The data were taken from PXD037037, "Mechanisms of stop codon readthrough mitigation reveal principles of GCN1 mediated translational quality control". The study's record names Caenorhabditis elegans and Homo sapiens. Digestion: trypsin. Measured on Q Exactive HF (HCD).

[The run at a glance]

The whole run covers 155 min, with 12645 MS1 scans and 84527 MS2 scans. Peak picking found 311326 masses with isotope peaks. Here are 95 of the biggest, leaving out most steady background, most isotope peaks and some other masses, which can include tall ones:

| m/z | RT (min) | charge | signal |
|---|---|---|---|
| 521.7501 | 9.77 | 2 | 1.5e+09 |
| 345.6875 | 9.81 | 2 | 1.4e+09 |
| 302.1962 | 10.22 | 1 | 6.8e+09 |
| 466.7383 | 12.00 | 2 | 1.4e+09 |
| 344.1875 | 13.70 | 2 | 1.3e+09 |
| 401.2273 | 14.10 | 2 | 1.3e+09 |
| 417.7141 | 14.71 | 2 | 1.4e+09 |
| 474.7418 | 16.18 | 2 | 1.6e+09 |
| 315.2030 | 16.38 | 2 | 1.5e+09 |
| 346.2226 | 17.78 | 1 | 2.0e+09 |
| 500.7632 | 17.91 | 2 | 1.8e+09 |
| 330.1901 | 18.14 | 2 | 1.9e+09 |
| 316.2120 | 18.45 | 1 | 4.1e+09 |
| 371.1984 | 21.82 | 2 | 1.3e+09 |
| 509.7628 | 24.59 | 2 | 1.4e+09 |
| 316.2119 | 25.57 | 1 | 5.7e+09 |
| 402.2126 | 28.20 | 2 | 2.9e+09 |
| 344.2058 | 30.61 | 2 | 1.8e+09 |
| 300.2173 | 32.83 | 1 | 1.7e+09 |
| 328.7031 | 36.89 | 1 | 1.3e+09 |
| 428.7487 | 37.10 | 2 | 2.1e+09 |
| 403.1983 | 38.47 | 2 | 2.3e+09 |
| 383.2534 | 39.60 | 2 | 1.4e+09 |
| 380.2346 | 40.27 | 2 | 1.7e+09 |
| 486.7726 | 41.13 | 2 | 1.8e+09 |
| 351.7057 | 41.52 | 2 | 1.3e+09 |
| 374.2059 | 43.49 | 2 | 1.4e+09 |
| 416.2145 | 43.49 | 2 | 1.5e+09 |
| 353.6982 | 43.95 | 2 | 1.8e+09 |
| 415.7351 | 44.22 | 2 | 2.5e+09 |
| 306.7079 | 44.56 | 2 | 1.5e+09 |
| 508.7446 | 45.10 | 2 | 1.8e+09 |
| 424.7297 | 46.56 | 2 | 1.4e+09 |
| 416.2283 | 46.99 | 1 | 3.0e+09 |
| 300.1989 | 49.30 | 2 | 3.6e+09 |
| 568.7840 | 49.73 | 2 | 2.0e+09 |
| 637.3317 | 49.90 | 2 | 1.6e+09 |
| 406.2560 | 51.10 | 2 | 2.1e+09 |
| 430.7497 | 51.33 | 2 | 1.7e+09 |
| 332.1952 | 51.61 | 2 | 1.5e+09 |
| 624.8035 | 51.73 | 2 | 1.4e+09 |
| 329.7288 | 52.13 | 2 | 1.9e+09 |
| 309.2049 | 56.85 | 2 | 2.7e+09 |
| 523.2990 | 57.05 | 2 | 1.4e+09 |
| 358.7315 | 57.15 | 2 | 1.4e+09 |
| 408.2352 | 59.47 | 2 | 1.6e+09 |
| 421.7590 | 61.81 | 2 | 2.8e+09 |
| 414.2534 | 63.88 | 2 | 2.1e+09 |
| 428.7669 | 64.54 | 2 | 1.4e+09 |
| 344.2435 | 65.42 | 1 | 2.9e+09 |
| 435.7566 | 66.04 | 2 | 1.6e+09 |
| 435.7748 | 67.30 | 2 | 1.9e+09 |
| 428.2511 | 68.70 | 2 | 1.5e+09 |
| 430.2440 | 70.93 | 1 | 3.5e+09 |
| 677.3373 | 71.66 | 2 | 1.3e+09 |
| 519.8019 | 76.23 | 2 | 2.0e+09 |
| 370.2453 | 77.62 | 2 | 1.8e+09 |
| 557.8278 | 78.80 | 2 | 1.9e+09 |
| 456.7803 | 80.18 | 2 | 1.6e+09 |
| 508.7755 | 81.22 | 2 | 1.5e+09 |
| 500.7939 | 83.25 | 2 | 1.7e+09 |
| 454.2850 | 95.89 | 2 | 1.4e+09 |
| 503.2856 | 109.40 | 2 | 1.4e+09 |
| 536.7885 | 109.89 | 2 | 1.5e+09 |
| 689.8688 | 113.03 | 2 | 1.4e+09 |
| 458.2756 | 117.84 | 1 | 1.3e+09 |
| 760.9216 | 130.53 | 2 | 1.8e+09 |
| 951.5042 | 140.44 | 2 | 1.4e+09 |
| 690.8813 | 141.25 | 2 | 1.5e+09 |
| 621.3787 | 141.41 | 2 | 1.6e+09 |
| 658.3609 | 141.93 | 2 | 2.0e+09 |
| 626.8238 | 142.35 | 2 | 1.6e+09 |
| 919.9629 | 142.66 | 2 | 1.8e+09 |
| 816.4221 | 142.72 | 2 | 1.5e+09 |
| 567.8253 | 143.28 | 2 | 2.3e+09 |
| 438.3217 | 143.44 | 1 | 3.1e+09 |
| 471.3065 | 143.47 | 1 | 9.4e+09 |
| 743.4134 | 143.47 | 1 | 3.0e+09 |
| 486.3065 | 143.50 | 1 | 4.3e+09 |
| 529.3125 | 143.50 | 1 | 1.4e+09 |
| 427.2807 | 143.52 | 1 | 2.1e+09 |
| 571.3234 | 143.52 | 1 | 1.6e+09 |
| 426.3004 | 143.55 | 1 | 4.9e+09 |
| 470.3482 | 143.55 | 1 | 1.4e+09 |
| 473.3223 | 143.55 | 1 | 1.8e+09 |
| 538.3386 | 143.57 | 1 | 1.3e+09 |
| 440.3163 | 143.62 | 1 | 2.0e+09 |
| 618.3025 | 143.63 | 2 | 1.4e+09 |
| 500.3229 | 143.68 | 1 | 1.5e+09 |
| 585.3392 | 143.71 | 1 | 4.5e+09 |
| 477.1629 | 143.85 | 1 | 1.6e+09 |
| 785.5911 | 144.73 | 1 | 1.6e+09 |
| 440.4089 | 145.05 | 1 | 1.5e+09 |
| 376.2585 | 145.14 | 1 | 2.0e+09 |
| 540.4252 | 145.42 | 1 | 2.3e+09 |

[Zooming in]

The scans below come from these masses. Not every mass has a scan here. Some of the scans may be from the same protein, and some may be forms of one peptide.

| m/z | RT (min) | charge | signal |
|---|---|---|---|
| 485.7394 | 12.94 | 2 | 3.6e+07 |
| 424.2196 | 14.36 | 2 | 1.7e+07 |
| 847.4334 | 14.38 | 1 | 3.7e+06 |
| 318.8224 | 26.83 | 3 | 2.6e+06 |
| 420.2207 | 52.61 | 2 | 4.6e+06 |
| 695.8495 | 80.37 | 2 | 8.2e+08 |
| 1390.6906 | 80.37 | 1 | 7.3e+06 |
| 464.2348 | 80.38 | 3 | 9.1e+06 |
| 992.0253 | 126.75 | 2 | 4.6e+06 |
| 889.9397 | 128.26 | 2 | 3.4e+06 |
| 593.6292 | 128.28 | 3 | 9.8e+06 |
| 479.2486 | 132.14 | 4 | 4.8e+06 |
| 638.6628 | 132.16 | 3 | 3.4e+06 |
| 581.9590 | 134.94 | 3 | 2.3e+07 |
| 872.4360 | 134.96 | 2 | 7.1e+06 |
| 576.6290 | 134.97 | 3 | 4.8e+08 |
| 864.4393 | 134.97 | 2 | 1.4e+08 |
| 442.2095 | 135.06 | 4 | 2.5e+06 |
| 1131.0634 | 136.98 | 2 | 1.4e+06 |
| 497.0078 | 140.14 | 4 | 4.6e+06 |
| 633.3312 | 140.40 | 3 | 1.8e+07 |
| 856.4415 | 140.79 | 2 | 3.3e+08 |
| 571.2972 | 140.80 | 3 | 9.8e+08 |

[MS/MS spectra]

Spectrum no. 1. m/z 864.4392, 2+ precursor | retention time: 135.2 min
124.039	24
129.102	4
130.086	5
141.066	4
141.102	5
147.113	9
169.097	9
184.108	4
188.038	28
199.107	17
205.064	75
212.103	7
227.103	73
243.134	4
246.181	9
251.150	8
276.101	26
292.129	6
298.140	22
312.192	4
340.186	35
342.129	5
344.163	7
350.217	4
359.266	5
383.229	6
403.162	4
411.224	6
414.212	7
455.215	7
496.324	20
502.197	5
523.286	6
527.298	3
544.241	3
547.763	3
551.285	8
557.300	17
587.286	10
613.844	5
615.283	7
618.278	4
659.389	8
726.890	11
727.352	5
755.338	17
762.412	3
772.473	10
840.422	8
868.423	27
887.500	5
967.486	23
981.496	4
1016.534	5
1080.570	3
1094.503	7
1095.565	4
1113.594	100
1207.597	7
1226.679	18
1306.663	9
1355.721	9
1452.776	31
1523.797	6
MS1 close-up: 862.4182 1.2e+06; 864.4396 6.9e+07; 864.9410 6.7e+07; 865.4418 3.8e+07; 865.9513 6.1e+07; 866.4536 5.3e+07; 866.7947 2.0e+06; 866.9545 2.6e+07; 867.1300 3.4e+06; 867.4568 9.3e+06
Peaks accounted for: y1-H2O (129.102), y1-NH3 (130.086), b2-CH4SO (141.066), int. AP-CO (141.102), y1 (147.113), int. AP (169.097), int. PE-CO (199.107), b2 (205.064), b3-CH4SO (212.103), int. PE (227.103), int. EL (243.134), y2 (246.181), int. HL (251.150), b3 (276.101), int. APE (298.140), int. PEL (340.186), int. PED (342.129), int. HLV (350.217), y3 (359.266), int. APEL (411.224), int. LYH (414.212), int. LPED (455.215), y4 (496.324), b5 (502.197), int. LYHL (527.298), b6-CH4SO (551.285), y9++ (557.300), a6 (587.286), y10++ (613.844), b6 (615.283), int. PEDLY (618.278), y5 (659.389), y12++ (726.890), int. PEDLYH (755.338), y13++ (762.412), y6 (772.473), y7 (887.500), y8 (1016.534), y9 (1113.594), y10 (1226.679), y11 (1355.721), y12 (1452.776)
Proposed peptide: GM[Oxidation]APELPEDLYHLVK
Assignment confidence: firm, 99%
Source protein: Small ribosomal subunit protein uS15 (rps-13, P51404)

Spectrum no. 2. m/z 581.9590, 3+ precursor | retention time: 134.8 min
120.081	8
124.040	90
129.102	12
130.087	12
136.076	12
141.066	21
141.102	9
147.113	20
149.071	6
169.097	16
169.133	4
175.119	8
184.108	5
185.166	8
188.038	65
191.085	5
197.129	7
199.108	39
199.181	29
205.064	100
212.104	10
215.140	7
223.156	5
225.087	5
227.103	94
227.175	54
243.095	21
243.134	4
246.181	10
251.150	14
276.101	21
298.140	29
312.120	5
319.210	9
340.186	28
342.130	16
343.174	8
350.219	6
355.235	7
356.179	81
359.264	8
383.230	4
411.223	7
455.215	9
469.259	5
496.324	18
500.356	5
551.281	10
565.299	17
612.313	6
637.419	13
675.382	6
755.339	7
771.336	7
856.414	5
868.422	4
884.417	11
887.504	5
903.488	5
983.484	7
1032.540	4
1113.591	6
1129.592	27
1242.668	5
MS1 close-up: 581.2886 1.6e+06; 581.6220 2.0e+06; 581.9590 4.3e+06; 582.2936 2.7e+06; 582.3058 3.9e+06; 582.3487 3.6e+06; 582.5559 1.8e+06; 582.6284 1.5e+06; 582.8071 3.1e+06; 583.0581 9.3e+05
Peaks accounted for: none made
Proposed peptide: unidentified

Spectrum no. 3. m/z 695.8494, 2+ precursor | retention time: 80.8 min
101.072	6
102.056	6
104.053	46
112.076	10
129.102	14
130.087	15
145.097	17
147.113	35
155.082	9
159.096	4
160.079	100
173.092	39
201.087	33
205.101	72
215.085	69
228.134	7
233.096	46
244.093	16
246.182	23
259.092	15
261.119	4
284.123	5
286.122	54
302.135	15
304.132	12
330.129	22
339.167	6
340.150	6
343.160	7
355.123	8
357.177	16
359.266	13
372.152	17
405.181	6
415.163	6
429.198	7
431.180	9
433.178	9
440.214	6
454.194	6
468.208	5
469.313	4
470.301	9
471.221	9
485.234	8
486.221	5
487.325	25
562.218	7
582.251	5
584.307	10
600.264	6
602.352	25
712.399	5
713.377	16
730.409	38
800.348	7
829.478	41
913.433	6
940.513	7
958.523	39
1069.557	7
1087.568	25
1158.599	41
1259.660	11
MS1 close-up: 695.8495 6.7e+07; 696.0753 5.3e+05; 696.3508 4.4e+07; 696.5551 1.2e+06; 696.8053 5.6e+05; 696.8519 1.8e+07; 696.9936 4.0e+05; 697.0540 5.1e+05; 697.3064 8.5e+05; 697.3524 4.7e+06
Peaks accounted for: immonium Q (101.072), immonium E (102.056), immonium M (104.053), y1-H2O (129.102), y1-NH3 (130.087), int. TA-CO (145.097), y1 (147.113), int. TA-H2O (155.082), int. TA (173.092), int. AE (201.087), a2 (205.101), b2-H2O (215.085), int. VQ (228.134), b2 (233.096), int. QD (244.093), y2 (246.182), int. EE (259.092), int. TAE-H2O (284.123), b3-H2O (286.122), int. TAE (302.135), b3 (304.132), int. AEE (330.129), int. EVQ-H2O (339.167), int. VQD (343.160), int. EVQ (357.177), y3 (359.266), int. QDQ (372.152), a4 (405.181), b4-H2O (415.163), int. AEEV (429.198), int. TAEE (431.180), b4 (433.178), y4-H2O (469.313), y4-NH3 (470.301), int. VQDQ (471.221), int. QDQI (485.234), int. EEVQ (486.221), y4 (487.325), b5 (562.218), y5 (602.352), y6-H2O (712.399), y6-NH3 (713.377), y6 (730.409), y7 (829.478), y8-H2O (940.513), y8 (958.523), y9-H2O (1069.557), y9 (1087.568), y10 (1158.599), y11 (1259.660)
Proposed peptide: MTAEEVQDQIVK
Assignment confidence: firm, 99%
Source protein: Small ribosomal subunit protein uS15 (rps-13, P51404)

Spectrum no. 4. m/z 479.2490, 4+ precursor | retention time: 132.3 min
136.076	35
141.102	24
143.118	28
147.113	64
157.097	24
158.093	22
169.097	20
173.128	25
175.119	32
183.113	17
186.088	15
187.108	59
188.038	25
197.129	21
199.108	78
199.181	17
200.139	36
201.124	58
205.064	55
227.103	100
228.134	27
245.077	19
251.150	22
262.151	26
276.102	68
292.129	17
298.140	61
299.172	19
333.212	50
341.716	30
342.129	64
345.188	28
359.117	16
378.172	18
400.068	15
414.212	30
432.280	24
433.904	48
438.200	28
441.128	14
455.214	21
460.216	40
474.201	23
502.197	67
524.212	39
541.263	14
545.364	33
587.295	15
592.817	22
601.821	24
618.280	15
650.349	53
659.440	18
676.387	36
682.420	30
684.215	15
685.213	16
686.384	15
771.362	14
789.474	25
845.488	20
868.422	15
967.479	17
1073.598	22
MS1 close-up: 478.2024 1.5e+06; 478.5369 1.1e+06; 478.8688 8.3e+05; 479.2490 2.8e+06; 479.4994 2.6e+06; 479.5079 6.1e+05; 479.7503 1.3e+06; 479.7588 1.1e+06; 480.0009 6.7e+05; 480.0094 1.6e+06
Compared with scan 1, this peptide measures about 186.10 Da heavier. The peaks in common include that scan's b2, b3, b5 and y1. Shifted by that mass: that scan's y2 to 432.280 (y3 here), y3 to 545.364 (y4 here), y4 to 682.420 (y5 here), y5 to 845.488 (y6 here), y7 to 1073.598 (y8 here).
Peaks accounted for: immonium Y (136.076), y1 (147.113), b2 (205.064), b3 (276.102), int. APE (298.140), y2 (333.212), y5++ (341.716), int. PED (342.129), int. LYH (414.212), y3 (432.280), y10+++ (433.904), b5-CH4SO (438.200), int. LPED (455.214), a5 (474.201), b5 (502.197), y4 (545.364), y9-H2O++ (592.817), y9++ (601.821), int. PEDLY (618.280), y10++ (650.349), y5 (682.420), y6 (845.488), y8 (1073.598)
Proposed peptide: GM[Oxidation]APELPEDLYHLVK[Carboxymethyl]K
Assignment confidence: fair, 70%
Also possible: something else - speculative, 30%
Source protein: Small ribosomal subunit protein uS15 (rps-13, P51404), if the peptide is right

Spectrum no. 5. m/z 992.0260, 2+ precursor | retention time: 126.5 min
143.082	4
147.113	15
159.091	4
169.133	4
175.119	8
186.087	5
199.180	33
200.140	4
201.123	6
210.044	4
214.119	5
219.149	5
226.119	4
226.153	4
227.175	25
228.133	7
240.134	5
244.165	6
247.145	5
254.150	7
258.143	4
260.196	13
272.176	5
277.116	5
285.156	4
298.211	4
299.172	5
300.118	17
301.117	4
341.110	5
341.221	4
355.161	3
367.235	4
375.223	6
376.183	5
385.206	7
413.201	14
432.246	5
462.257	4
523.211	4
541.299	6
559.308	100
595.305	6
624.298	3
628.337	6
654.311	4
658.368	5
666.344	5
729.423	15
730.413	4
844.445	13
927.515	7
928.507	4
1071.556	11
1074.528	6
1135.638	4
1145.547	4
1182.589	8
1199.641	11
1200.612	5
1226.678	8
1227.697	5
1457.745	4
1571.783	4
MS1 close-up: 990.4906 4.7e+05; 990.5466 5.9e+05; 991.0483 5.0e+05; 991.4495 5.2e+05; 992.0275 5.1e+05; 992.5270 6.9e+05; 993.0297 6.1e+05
Peaks accounted for: y1 (147.113), int. AN (186.087), a2 (199.180), int. NI-CO (200.140), int. SI (201.123), b2 (227.175), int. NI (228.133), int. GSI-H2O (240.134), int. GSI (258.143), y2 (260.196), b3 (298.211), int. IAN (299.172), int. PSD (300.118), int. ANN[Deamidated] (301.117), y3 (375.223), int. IPSD (413.201), y4 (462.257), y5-H2O (541.299), y5 (559.308), b7-NH3 (654.311), y7 (729.423), y8 (844.445), y10 (1071.556), y11-NH3 (1182.589), y11 (1199.641), y15 (1571.783)
Proposed peptide: LIANN[Deamidated]GSIQNIDGIPSDIK
Assignment confidence: fair, 65%
Also possible: LIANNGSIQ[Deamidated]NIDGIPSDIK - speculative, 25%
Source protein: Ribonucleoside-diphosphate reductase large subunit (rnr-1, Q03604)

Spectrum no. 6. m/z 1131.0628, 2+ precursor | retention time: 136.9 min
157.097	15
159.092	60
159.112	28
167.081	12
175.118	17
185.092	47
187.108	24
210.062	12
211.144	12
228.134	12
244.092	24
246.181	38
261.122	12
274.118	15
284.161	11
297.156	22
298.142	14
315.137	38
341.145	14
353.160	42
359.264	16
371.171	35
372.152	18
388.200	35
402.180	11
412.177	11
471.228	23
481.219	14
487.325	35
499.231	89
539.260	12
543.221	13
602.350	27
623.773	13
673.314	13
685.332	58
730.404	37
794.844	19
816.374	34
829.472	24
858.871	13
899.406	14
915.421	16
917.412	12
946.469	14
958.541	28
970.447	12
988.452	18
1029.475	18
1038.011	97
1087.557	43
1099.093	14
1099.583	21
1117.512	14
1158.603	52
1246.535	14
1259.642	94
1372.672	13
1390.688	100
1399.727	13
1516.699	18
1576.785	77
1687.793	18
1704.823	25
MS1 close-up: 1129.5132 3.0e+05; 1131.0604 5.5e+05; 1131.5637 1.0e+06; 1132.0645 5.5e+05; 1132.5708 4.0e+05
Compared with scan 3, this peptide measures about 870.43 Da heavier. Recurring here: scan 3's y3, y4, y5, y6, y7, y9, y10 and y11.
Peaks accounted for: int. PS-CO (157.097), immonium W (159.092), a2 (159.112), int. PS-H2O (167.081), int. PS (185.092), b2 (187.108), int. VQ (228.134), int. QD (244.092), y2 (246.181), int. SW (274.118), b3 (284.161), int. PSW-H2O (353.160), y3 (359.264), int. PSW (371.171), int. QDQ (372.152), int. SWQ (402.180), y4 (487.325), int. PSWQ (499.231), b5-H2O (539.260), y5 (602.350), b6 (685.332), y6 (730.404), int. PSWQK[Carboxymethyl]M (816.374), y7 (829.472), y17++ (1038.011), y9 (1087.557), y10 (1158.603), y11 (1259.642), y12-H2O (1372.672), y12 (1390.688), y13 (1576.785), y14-NH3 (1687.793), y14 (1704.823)
Proposed peptide: SVPSWQK[Carboxymethyl]MTAEEVQDQIVK
Assignment confidence: fair, 75%
Also possible: something else - speculative, 25%
Source protein: Small ribosomal subunit protein uS15 (rps-13, P51404), if the peptide is right

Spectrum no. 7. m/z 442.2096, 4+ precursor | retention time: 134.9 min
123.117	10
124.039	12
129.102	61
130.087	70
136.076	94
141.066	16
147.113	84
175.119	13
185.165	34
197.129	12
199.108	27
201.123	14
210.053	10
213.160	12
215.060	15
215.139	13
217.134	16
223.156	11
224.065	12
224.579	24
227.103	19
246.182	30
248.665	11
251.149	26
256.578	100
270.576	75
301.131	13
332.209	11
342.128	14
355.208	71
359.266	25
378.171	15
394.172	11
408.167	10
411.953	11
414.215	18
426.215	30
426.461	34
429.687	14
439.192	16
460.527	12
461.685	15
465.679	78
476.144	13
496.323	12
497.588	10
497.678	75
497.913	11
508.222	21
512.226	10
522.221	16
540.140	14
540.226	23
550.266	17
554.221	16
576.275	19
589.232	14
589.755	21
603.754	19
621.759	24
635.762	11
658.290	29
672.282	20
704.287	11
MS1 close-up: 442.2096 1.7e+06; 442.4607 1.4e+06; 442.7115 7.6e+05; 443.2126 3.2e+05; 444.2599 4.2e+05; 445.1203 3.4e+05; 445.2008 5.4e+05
Peaks accounted for: y1-H2O (129.102), y1-NH3 (130.087), immonium Y (136.076), b2-CH4SO (141.066), y1 (147.113), y2 (246.182), y4++ (248.665), int. PED (342.128), y3 (359.266), int. LYH (414.215), b5-CH4SO (476.144), y4 (496.323), y12+++ (497.588), b5 (540.140), b6-CH4SO (589.232), b12++ (704.287)
Proposed peptide: GM[Oxidation]APELPEDLYHLVK + a calcium ion in place of two protons (+37.947 Da) (site open)
Assignment confidence: speculative, 25%
Also possible: GMAP[Oxidation]ELPEDLYHLVK + a calcium ion in place of two protons (+37.947 Da) (site open) - speculative, 10%; something else - fair, 65%
Source protein: Small ribosomal subunit protein uS15 (rps-13, P51404), if the peptide is right

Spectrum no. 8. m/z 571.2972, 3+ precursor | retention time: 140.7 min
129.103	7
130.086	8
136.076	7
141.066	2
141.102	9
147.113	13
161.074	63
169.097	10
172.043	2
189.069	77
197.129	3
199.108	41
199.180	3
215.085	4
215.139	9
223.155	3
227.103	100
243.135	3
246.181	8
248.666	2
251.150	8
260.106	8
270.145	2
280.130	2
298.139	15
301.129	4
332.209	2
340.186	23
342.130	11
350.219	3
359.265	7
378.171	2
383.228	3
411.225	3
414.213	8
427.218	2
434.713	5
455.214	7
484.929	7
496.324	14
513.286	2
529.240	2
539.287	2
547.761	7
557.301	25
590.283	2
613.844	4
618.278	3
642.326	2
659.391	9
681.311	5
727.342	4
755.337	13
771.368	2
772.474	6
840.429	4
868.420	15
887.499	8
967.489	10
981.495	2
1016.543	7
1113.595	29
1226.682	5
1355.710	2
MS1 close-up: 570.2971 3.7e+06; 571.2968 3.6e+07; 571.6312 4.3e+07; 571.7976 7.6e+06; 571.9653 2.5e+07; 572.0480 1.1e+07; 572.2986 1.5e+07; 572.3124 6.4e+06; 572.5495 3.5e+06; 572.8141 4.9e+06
Compared with scan 1, the neutral mass is about 15.99 Da lighter. Shared peaks include scan 1's y6, y7, y8, y9, y9++, y10, y10++ and y11. Moved by the same mass: scan 1's b2 to 189.069, b3 to 260.106.
Peaks accounted for: y1-H2O (129.103), y1-NH3 (130.086), immonium Y (136.076), int. AP-CO (141.102), y1 (147.113), a2 (161.074), int. AP (169.097), b2 (189.069), int. PE-CO (199.108), int. EL-CO (215.139), int. HL-CO (223.155), int. PE (227.103), int. EL (243.135), y2 (246.181), y4++ (248.666), int. HL (251.150), b3 (260.106), int. APE-H2O (280.130), int. APE (298.139), int. YH (301.129), int. PEL (340.186), int. PED (342.130), int. HLV (350.219), y3 (359.265), int. APEL (411.225), int. LYH (414.213), int. LPED (455.214), y12+++ (484.929), y4 (496.324), int. YHLV (513.286), int. DLYH (529.240), y9++ (557.301), y10++ (613.844), int. PEDLY (618.278), y5 (659.391), int. PELPED (681.311), int. PEDLYH (755.337), y6 (772.474), y7 (887.499), y8 (1016.543), y9 (1113.595), y10 (1226.682), y11 (1355.710)
Proposed peptide: GMAPELPEDLYHLVK
Assignment confidence: firm, 99%
Source protein: Small ribosomal subunit protein uS15 (rps-13, P51404)

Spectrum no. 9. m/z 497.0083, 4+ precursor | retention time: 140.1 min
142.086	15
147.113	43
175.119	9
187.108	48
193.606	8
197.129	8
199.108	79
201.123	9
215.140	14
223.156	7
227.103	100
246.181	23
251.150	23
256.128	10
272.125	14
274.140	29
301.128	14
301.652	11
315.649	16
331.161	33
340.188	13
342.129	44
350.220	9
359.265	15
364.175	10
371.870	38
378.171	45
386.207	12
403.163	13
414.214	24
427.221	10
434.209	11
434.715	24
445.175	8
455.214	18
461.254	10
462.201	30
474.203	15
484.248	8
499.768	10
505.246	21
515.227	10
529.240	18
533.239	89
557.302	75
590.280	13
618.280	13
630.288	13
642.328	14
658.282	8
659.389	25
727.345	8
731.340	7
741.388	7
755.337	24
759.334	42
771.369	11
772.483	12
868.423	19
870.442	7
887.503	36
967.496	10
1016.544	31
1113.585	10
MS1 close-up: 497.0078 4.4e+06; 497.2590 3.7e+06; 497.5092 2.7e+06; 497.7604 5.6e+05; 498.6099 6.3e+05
Against scan 8, this peptide measures about 273.13 Da heavier. Shared peaks include that scan's y1, y2, y3, y5, y7, y8, y9 and y9++. Moved by the same mass: scan 8's b2 to 462.201 (b4 here), b3 to 533.239 (b5 here).
Peaks accounted for: y1 (147.113), int. PE-CO (199.108), int. HL-CO (223.156), int. PE (227.103), y2 (246.181), int. HL (251.150), b2-H2O (256.128), b2 (274.140), int. YH (301.128), b6++ (315.649), b3 (331.161), int. PEL (340.188), int. PED (342.129), int. HLV (350.220), y3 (359.265), y9+++ (371.870), int. LYH (414.214), a4 (434.209), b4-NH3 (445.175), int. LPED (455.214), b4 (462.201), y8-H2O++ (499.768), a5 (505.246), b5-H2O (515.227), int. DLYH (529.240), b5 (533.239), y9++ (557.302), int. PEDLY (618.280), b6 (630.288), y5 (659.389), a7 (731.340), int. PEDLYH (755.337), b7 (759.334), y7 (887.503), y8 (1016.544), y9 (1113.585)
Proposed peptide: SK[Carboxymethyl]GMAPELPEDLYHLVK
Assignment confidence: fair, 75%
Also possible: something else - speculative, 25%
Source protein: Small ribosomal subunit protein uS15 (rps-13, P51404), if the peptide is right

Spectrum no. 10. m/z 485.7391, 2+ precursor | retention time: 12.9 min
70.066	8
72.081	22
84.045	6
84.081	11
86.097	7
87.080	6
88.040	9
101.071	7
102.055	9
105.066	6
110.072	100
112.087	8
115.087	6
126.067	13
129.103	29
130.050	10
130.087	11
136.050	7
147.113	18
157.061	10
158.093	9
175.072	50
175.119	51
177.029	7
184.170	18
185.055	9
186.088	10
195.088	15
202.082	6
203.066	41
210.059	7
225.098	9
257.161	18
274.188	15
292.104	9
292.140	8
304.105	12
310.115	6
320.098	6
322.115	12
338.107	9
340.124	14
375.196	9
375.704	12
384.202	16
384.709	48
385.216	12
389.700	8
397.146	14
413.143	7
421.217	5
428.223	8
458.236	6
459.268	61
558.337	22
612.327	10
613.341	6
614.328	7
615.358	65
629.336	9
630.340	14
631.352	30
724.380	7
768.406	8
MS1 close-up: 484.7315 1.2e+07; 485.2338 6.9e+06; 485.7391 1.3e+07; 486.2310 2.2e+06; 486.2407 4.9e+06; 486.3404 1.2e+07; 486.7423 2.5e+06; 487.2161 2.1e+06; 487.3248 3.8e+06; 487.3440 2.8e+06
Peaks accounted for: none made
Proposed peptide: no peptide assigned

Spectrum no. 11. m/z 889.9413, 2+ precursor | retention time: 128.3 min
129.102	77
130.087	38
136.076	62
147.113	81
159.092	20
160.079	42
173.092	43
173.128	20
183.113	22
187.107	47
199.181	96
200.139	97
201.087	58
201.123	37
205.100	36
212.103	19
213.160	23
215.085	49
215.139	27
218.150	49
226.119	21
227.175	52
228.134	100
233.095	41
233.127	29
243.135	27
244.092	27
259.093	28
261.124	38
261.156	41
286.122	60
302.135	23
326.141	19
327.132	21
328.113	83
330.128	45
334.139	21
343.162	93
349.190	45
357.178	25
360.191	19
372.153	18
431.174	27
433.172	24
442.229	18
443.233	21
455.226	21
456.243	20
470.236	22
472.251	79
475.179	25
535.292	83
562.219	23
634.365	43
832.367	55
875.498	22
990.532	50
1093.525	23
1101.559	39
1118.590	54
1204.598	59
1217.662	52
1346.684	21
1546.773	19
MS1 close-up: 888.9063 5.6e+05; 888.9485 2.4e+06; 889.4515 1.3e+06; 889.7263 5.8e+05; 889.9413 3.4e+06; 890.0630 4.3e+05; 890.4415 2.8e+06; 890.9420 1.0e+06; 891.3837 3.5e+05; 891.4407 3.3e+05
Against scan 3, the neutral mass is about 388.18 Da heavier. Recurring here: scan 3's b2, b4, b5 and y1. Moved by the same mass: that scan's y2 to 634.365 (y5 here), y4 to 875.498 (y7 here), y5 to 990.532 (y8 here), y6 to 1118.590 (y9 here), y7 to 1217.662 (y10 here).
Peaks accounted for: y1-H2O (129.102), y1-NH3 (130.087), y1 (147.113), y2-H2O (200.139), y2-NH3 (201.123), a2 (205.100), b2-H2O (215.085), y2 (218.150), b2 (233.095), b3-H2O (286.122), int. TAE (302.135), int. AEE (330.128), int. VQD (343.162), y3 (349.190), int. EVQ (357.178), int. QDQ (372.153), b4 (433.172), int. DQIV (456.243), y4 (535.292), b5 (562.219), y5 (634.365), y7 (875.498), y8 (990.532), y9-NH3 (1101.559), y9 (1118.590), y10 (1217.662), y11 (1346.684), y13 (1546.773)
Proposed peptide: MTAEEVQDQIVK[Carboxymethyl]MAK
Assignment confidence: fair, 75%
Also possible: something else - speculative, 25%
Source protein: Small ribosomal subunit protein uS15 (rps-13, P51404), if the peptide is right

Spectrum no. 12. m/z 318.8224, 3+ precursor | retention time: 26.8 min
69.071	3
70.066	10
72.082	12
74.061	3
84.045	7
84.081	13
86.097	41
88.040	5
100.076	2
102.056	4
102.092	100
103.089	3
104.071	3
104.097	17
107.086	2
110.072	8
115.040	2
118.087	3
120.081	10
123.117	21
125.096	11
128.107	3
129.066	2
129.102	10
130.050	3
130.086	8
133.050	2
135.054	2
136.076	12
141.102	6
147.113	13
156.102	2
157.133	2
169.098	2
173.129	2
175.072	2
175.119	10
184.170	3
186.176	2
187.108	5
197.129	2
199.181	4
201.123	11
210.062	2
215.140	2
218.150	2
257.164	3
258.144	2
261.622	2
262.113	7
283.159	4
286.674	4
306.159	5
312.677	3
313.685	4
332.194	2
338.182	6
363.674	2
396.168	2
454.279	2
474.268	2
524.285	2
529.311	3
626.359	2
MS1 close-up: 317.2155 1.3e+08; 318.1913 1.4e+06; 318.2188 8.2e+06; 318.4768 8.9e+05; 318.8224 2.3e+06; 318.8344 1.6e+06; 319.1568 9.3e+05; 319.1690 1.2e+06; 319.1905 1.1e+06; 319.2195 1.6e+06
Peaks accounted for: immonium L/I (86.097), a1 (88.040), immonium Y (136.076), y1 (175.119), a2 (201.123), y4++ (306.159), y2 (338.182), y5++ (363.674), y3 (524.285)
Proposed peptide: DIDSK[Carboxymethyl]YR
Assignment confidence: fair, 65%
Also possible: something else - speculative, 35%
Source protein: Small ribosomal subunit protein uS15 (rps-13, P51404), if the peptide is right

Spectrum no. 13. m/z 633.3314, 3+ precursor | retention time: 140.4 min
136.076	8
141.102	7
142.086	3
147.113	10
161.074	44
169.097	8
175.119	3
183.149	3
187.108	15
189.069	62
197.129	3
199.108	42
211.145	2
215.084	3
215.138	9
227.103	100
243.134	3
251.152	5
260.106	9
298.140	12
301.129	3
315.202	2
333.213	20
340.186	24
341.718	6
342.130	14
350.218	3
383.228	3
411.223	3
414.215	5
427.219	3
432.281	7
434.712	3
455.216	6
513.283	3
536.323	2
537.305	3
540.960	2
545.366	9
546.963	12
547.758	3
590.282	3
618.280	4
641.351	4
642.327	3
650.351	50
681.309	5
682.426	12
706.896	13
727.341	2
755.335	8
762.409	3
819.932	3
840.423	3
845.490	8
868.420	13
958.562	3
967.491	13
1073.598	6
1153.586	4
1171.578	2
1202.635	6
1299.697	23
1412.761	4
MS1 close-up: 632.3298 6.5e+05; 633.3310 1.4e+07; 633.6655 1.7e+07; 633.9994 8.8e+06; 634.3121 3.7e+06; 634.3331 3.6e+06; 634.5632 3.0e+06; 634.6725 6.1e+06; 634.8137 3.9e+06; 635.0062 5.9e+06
Compared with scan 8, this peptide measures about 186.10 Da heavier. The peaks in common include that scan's b2, b3 and y1. Shifted by that mass, divided by the ion's charge: that scan's y2 to 432.281 (y3 here), y3 to 545.366 (y4 here), y4 to 682.426 (y5 here), y4++ to 341.718 (y5++ here), y5 to 845.490 (y6 here).
Peaks accounted for: immonium Y (136.076), int. AP-CO (141.102), y1 (147.113), a2 (161.074), int. AP (169.097), int. LP-CO (183.149), b2 (189.069), int. PE-CO (199.108), int. LP (211.145), int. EL-CO (215.138), int. PE (227.103), int. EL (243.134), int. HL (251.152), b3 (260.106), int. APE (298.140), int. YH (301.129), y2-H2O (315.202), y2 (333.213), int. PEL (340.186), y5++ (341.718), int. PED (342.130), int. HLV (350.218), int. APEL (411.223), int. LYH (414.215), y3 (432.281), int. LPED (455.216), int. YHLV (513.283), int. HLVK[Carboxymethyl] (536.323), y8++ (537.305), y4 (545.366), y13+++ (546.963), int. PEDLY (618.280), y10-H2O++ (641.351), y10++ (650.351), int. PELPED (681.309), y5 (682.426), y11++ (706.896), int. PEDLYH (755.335), y12-H2O++ (762.409), y6 (845.490), y8 (1073.598), y9 (1202.635), y10 (1299.697)
Proposed peptide: GMAPELPEDLYHLVK[Carboxymethyl]K
Assignment confidence: fair, 70%
Also possible: something else - speculative, 30%
Source protein: Small ribosomal subunit protein uS15 (rps-13, P51404), if the peptide is right

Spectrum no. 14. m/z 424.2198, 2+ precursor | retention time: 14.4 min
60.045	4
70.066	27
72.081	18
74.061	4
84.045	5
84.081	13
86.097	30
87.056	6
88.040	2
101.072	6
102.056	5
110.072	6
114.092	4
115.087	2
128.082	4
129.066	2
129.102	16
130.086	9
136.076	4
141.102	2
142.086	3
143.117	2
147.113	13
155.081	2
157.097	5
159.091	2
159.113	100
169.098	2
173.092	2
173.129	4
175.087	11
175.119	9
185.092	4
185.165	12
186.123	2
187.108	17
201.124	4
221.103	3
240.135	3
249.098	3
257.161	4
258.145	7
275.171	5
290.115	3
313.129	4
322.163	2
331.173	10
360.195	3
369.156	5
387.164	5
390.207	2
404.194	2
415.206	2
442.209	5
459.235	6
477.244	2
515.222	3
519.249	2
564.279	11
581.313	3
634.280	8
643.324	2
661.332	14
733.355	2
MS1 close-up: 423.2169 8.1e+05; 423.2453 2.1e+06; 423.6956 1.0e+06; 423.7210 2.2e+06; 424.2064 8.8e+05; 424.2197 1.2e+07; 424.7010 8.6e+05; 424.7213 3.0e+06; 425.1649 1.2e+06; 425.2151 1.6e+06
Peaks accounted for: a1 (60.045), immonium P (70.066), immonium V (72.081), immonium Q-NH3 (84.045), immonium K-NH3 (84.081), immonium Q (101.072), y1-H2O (129.102), y1-NH3 (130.086), y1 (147.113), int. PS-CO (157.097), immonium W (159.091), a2 (159.113), b2-H2O (169.098), int. PS (185.092), b2 (187.108), y2-H2O (257.161), y2-NH3 (258.145), y2 (275.171), int. SW[Oxidation] (290.115), y5-H2O++ (322.163), y5++ (331.173), int. PSW[Oxidation]-H2O (369.156), int. PSW[Oxidation] (387.164), y3-H2O (459.235), y3 (477.244), int. PSW[Oxidation]Q (515.222), y4 (564.279), y5-H2O (643.324), y5 (661.332)
Proposed peptide: SVPSW[Oxidation]QK
Assignment confidence: good, 90%
Source protein: Small ribosomal subunit protein uS15 (rps-13, P51404)

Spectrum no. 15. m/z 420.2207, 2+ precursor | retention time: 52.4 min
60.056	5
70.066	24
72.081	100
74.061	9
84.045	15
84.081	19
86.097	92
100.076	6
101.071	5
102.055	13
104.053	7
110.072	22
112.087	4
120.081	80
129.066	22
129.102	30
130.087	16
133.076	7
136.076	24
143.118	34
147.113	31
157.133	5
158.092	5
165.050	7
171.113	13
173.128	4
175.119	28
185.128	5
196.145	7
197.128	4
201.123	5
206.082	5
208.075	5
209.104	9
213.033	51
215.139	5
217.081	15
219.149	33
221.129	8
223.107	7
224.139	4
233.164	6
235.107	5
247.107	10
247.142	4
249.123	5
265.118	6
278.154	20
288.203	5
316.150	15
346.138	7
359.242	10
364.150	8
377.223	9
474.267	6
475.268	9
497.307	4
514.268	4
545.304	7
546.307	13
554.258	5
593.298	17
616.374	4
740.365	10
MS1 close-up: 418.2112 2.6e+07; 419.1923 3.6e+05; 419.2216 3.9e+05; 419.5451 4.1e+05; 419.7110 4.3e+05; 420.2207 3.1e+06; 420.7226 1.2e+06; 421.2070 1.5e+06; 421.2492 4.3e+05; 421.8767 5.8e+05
Peaks accounted for: immonium V (72.081), immonium E-H2O (84.045), immonium K-NH3 (84.081), immonium E (102.055), immonium M (104.053), immonium F (120.081), y1-H2O (129.102), y1-NH3 (130.087), y1 (147.113), a2 (219.149), b2 (247.142), y2 (278.154), int. SEV (316.150), int. FSE-H2O (346.138), int. FSE (364.150), y3 (377.223), y5 (593.298), y6 (740.365)
Proposed peptide: VFSEVMK
Assignment confidence: firm, 99%
Source protein: Ribonucleoside-diphosphate reductase large subunit (rnr-1, Q03604)

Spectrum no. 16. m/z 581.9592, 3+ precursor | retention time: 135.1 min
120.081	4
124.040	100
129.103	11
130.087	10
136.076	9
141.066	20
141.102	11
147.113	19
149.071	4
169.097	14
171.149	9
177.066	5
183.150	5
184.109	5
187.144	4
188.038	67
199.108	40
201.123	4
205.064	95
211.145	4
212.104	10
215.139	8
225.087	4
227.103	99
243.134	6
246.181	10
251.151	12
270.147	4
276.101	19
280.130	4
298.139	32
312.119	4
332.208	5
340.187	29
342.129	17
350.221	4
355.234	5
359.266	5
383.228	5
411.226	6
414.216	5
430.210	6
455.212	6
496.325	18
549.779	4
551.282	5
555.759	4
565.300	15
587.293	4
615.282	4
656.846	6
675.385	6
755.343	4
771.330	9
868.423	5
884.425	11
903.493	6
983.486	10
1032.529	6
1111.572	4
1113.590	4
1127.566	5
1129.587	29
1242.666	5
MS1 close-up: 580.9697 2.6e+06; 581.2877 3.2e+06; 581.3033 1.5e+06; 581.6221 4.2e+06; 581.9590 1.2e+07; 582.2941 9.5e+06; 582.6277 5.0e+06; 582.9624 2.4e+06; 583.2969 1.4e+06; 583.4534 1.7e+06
Peaks accounted for: none made
Proposed peptide: no peptide assigned

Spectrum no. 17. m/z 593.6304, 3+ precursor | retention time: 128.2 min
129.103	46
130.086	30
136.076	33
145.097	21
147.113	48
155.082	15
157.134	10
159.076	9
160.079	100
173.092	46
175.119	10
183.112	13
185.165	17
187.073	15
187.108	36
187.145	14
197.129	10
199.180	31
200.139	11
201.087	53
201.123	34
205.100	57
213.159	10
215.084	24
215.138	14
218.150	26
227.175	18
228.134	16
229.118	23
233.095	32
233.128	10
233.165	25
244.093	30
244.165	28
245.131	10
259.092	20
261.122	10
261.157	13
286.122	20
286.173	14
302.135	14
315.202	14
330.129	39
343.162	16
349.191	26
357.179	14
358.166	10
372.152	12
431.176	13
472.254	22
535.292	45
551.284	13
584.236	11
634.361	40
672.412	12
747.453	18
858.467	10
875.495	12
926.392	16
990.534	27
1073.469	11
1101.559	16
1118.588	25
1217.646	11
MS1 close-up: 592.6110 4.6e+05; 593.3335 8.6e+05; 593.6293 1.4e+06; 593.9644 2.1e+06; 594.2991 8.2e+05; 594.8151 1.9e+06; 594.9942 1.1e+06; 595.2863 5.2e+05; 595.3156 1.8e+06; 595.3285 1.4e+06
Relative to scan 3, the neutral mass is about 388.19 Da heavier. Shared peaks include that scan's b2 and y1. Moved by the same mass: scan 3's y2 to 634.361 (y5 here), y3 to 747.453 (y6 here), y4 to 875.495 (y7 here), y5 to 990.534 (y8 here), y6 to 1118.588 (y9 here).
Peaks accounted for: y1-H2O (129.103), y1-NH3 (130.086), y1 (147.113), y2-H2O (200.139), y2-NH3 (201.123), a2 (205.100), b2-H2O (215.084), y2 (218.150), b2 (233.095), b3-H2O (286.122), int. TAE (302.135), int. AEE (330.129), int. VQD (343.162), y3 (349.191), int. EVQ (357.179), int. QDQ (372.152), int. TAEE (431.176), y4 (535.292), y9-NH3++ (551.284), y5 (634.361), y6 (747.453), y7-NH3 (858.467), y7 (875.495), y8 (990.534), y9-NH3 (1101.559), y9 (1118.588), y10 (1217.646)
Proposed peptide: MTAEEVQDQIVK[Carboxymethyl]MAK
Assignment confidence: fair, 75%
Also possible: something else - speculative, 25%
Source protein: Small ribosomal subunit protein uS15 (rps-13, P51404), if the peptide is right

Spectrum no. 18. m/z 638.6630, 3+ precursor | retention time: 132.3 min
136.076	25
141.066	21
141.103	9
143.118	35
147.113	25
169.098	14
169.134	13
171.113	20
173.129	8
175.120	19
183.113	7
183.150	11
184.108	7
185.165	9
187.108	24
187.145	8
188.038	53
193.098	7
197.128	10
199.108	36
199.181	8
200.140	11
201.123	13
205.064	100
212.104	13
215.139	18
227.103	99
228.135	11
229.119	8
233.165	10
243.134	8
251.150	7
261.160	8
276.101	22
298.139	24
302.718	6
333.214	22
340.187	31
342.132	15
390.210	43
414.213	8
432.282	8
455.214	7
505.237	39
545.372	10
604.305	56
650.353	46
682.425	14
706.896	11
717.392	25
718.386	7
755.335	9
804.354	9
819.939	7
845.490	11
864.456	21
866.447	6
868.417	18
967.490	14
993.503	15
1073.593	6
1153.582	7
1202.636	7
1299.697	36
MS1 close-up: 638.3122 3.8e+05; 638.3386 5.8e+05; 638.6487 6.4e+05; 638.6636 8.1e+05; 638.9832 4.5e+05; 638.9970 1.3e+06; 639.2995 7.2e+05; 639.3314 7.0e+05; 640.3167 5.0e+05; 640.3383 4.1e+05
Compared with scan 1, this peptide measures about 186.10 Da heavier. Shared peaks include that scan's b2, b3 and y1. Moved by the same mass: scan 1's y2 to 432.282 (y3 here), y3 to 545.372 (y4 here), y4 to 682.425 (y5 here), y5 to 845.490 (y6 here), y7 to 1073.593 (y8 here).
Peaks accounted for: immonium Y (136.076), b2-CH4SO (141.066), y1 (147.113), b2 (205.064), b3-CH4SO (212.104), b3 (276.101), int. APE (298.139), y2 (333.214), int. PEL (340.187), int. PED (342.132), int. LYH (414.213), y3 (432.282), int. LPED (455.214), y4 (545.372), y10++ (650.353), y5 (682.425), y11++ (706.896), int. PEDLYH (755.335), y13++ (819.939), y6 (845.490), y8 (1073.593), y9 (1202.636), y10 (1299.697)
Proposed peptide: GM[Oxidation]APELPEDLYHLVK[Carboxymethyl]K
Assignment confidence: fair, 70%
Also possible: something else - speculative, 30%
Source protein: Small ribosomal subunit protein uS15 (rps-13, P51404), if the peptide is right

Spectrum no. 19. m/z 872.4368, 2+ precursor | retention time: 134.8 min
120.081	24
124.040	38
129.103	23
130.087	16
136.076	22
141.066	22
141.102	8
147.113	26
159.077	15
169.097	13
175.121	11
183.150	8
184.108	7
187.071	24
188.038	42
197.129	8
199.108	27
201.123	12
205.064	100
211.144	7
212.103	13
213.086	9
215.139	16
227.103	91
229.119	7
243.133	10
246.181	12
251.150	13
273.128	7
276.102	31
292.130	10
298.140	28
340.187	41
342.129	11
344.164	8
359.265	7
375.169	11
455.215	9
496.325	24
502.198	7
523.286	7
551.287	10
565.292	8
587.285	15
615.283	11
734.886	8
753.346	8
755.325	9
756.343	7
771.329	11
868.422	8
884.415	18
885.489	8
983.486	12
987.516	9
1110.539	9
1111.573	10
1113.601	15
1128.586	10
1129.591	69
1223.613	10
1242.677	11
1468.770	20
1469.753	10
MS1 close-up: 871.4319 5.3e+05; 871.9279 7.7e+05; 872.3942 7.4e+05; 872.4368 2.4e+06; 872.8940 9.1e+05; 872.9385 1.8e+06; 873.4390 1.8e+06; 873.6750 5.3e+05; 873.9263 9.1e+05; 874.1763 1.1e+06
Compared with scan 1, the neutral mass is about 16.00 Da heavier. The peaks in common include that scan's b2, b3, b5, b6, y1, y2, y3 and y4. Shifted by that mass, divided by the ion's charge: that scan's y9 to 1129.591, y10 to 1242.677, y12 to 1468.770, y12++ to 734.886.
Peaks accounted for: y1-H2O (129.103), y1-NH3 (130.087), immonium Y (136.076), b2-CH4SO (141.066), y1 (147.113), b2 (205.064), b3-CH4SO (212.103), y2 (246.181), b3 (276.102), int. APE (298.140), int. PEL (340.187), y3 (359.265), y4 (496.325), b5 (502.198), b6-CH4SO (551.287), a6 (587.285), b6 (615.283), y12++ (734.886), int. P[Oxidation]EDLYH (771.329), y9-H2O (1111.573), y9 (1129.591), y10 (1242.677), y12 (1468.770)
Proposed peptide: GM[Oxidation]APELP[Oxidation]EDLYHLVK
Assignment confidence: fair, 70%
Also possible: something else - speculative, 30%
Source protein: Small ribosomal subunit protein uS15 (rps-13, P51404), if the peptide is right

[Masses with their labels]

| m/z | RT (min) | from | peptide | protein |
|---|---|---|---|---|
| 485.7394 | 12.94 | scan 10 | unknown | - |
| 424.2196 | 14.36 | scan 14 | SVPSW[Oxidation]QK | rps-13 |
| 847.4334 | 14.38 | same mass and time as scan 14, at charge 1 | SVPSW[Oxidation]QK | rps-13 |
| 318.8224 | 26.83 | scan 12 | DIDSK[Carboxymethyl]YR (uncertain) | rps-13, if the peptide is right |
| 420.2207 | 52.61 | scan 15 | VFSEVMK | rnr-1 |
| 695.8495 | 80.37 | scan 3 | MTAEEVQDQIVK | rps-13 |
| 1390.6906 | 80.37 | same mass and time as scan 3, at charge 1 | MTAEEVQDQIVK | rps-13 |
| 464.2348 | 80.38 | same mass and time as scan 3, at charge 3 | MTAEEVQDQIVK | rps-13 |
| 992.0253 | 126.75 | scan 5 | LIANN[Deamidated]GSIQNIDGIPSDIK (site uncertain) | rnr-1 |
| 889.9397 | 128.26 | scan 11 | MTAEEVQDQIVK[Carboxymethyl]MAK (uncertain) | rps-13, if the peptide is right |
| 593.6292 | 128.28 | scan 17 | MTAEEVQDQIVK[Carboxymethyl]MAK (uncertain) | rps-13, if the peptide is right |
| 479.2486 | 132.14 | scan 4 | GM[Oxidation]APELPEDLYHLVK[Carboxymethyl]K (uncertain) | rps-13, if the peptide is right |
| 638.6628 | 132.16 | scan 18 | GM[Oxidation]APELPEDLYHLVK[Carboxymethyl]K (uncertain) | rps-13, if the peptide is right |
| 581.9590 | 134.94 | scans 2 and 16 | unknown | - |
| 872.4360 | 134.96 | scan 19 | GM[Oxidation]APELP[Oxidation]EDLYHLVK (uncertain) | rps-13, if the peptide is right |
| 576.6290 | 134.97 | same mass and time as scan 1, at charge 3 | GM[Oxidation]APELPEDLYHLVK | rps-13 |
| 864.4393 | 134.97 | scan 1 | GM[Oxidation]APELPEDLYHLVK | rps-13 |
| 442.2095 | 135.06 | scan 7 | GM[Oxidation]APELPEDLYHLVK plus a calcium ion in place of two protons (+37.947 Da), site not determined (only a guess) | rps-13, if the peptide is right |
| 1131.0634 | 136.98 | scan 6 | SVPSWQK[Carboxymethyl]MTAEEVQDQIVK (uncertain) | rps-13, if the peptide is right |
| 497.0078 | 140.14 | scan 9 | SK[Carboxymethyl]GMAPELPEDLYHLVK (uncertain) | rps-13, if the peptide is right |
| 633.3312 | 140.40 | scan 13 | GMAPELPEDLYHLVK[Carboxymethyl]K (uncertain) | rps-13, if the peptide is right |
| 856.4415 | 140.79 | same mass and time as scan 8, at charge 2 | GMAPELPEDLYHLVK | rps-13 |
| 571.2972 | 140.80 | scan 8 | GMAPELPEDLYHLVK | rps-13 |

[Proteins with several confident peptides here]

- Scans 1, 3, 8 and 14: 3 peptides of Small ribosomal subunit protein uS15 (rps-13, P51404). These scans cover residues 21-39 and 79-93 of its 151 residues. Scans 4, 6, 7, 9, 11, 12, 13, 17, 18 and 19 may belong here too.
- Scans 5 and 15: 2 peptides of Ribonucleoside-diphosphate reductase large subunit (rnr-1, Q03604). These scans cover residues 99-105 and 665-683 of its 788 residues.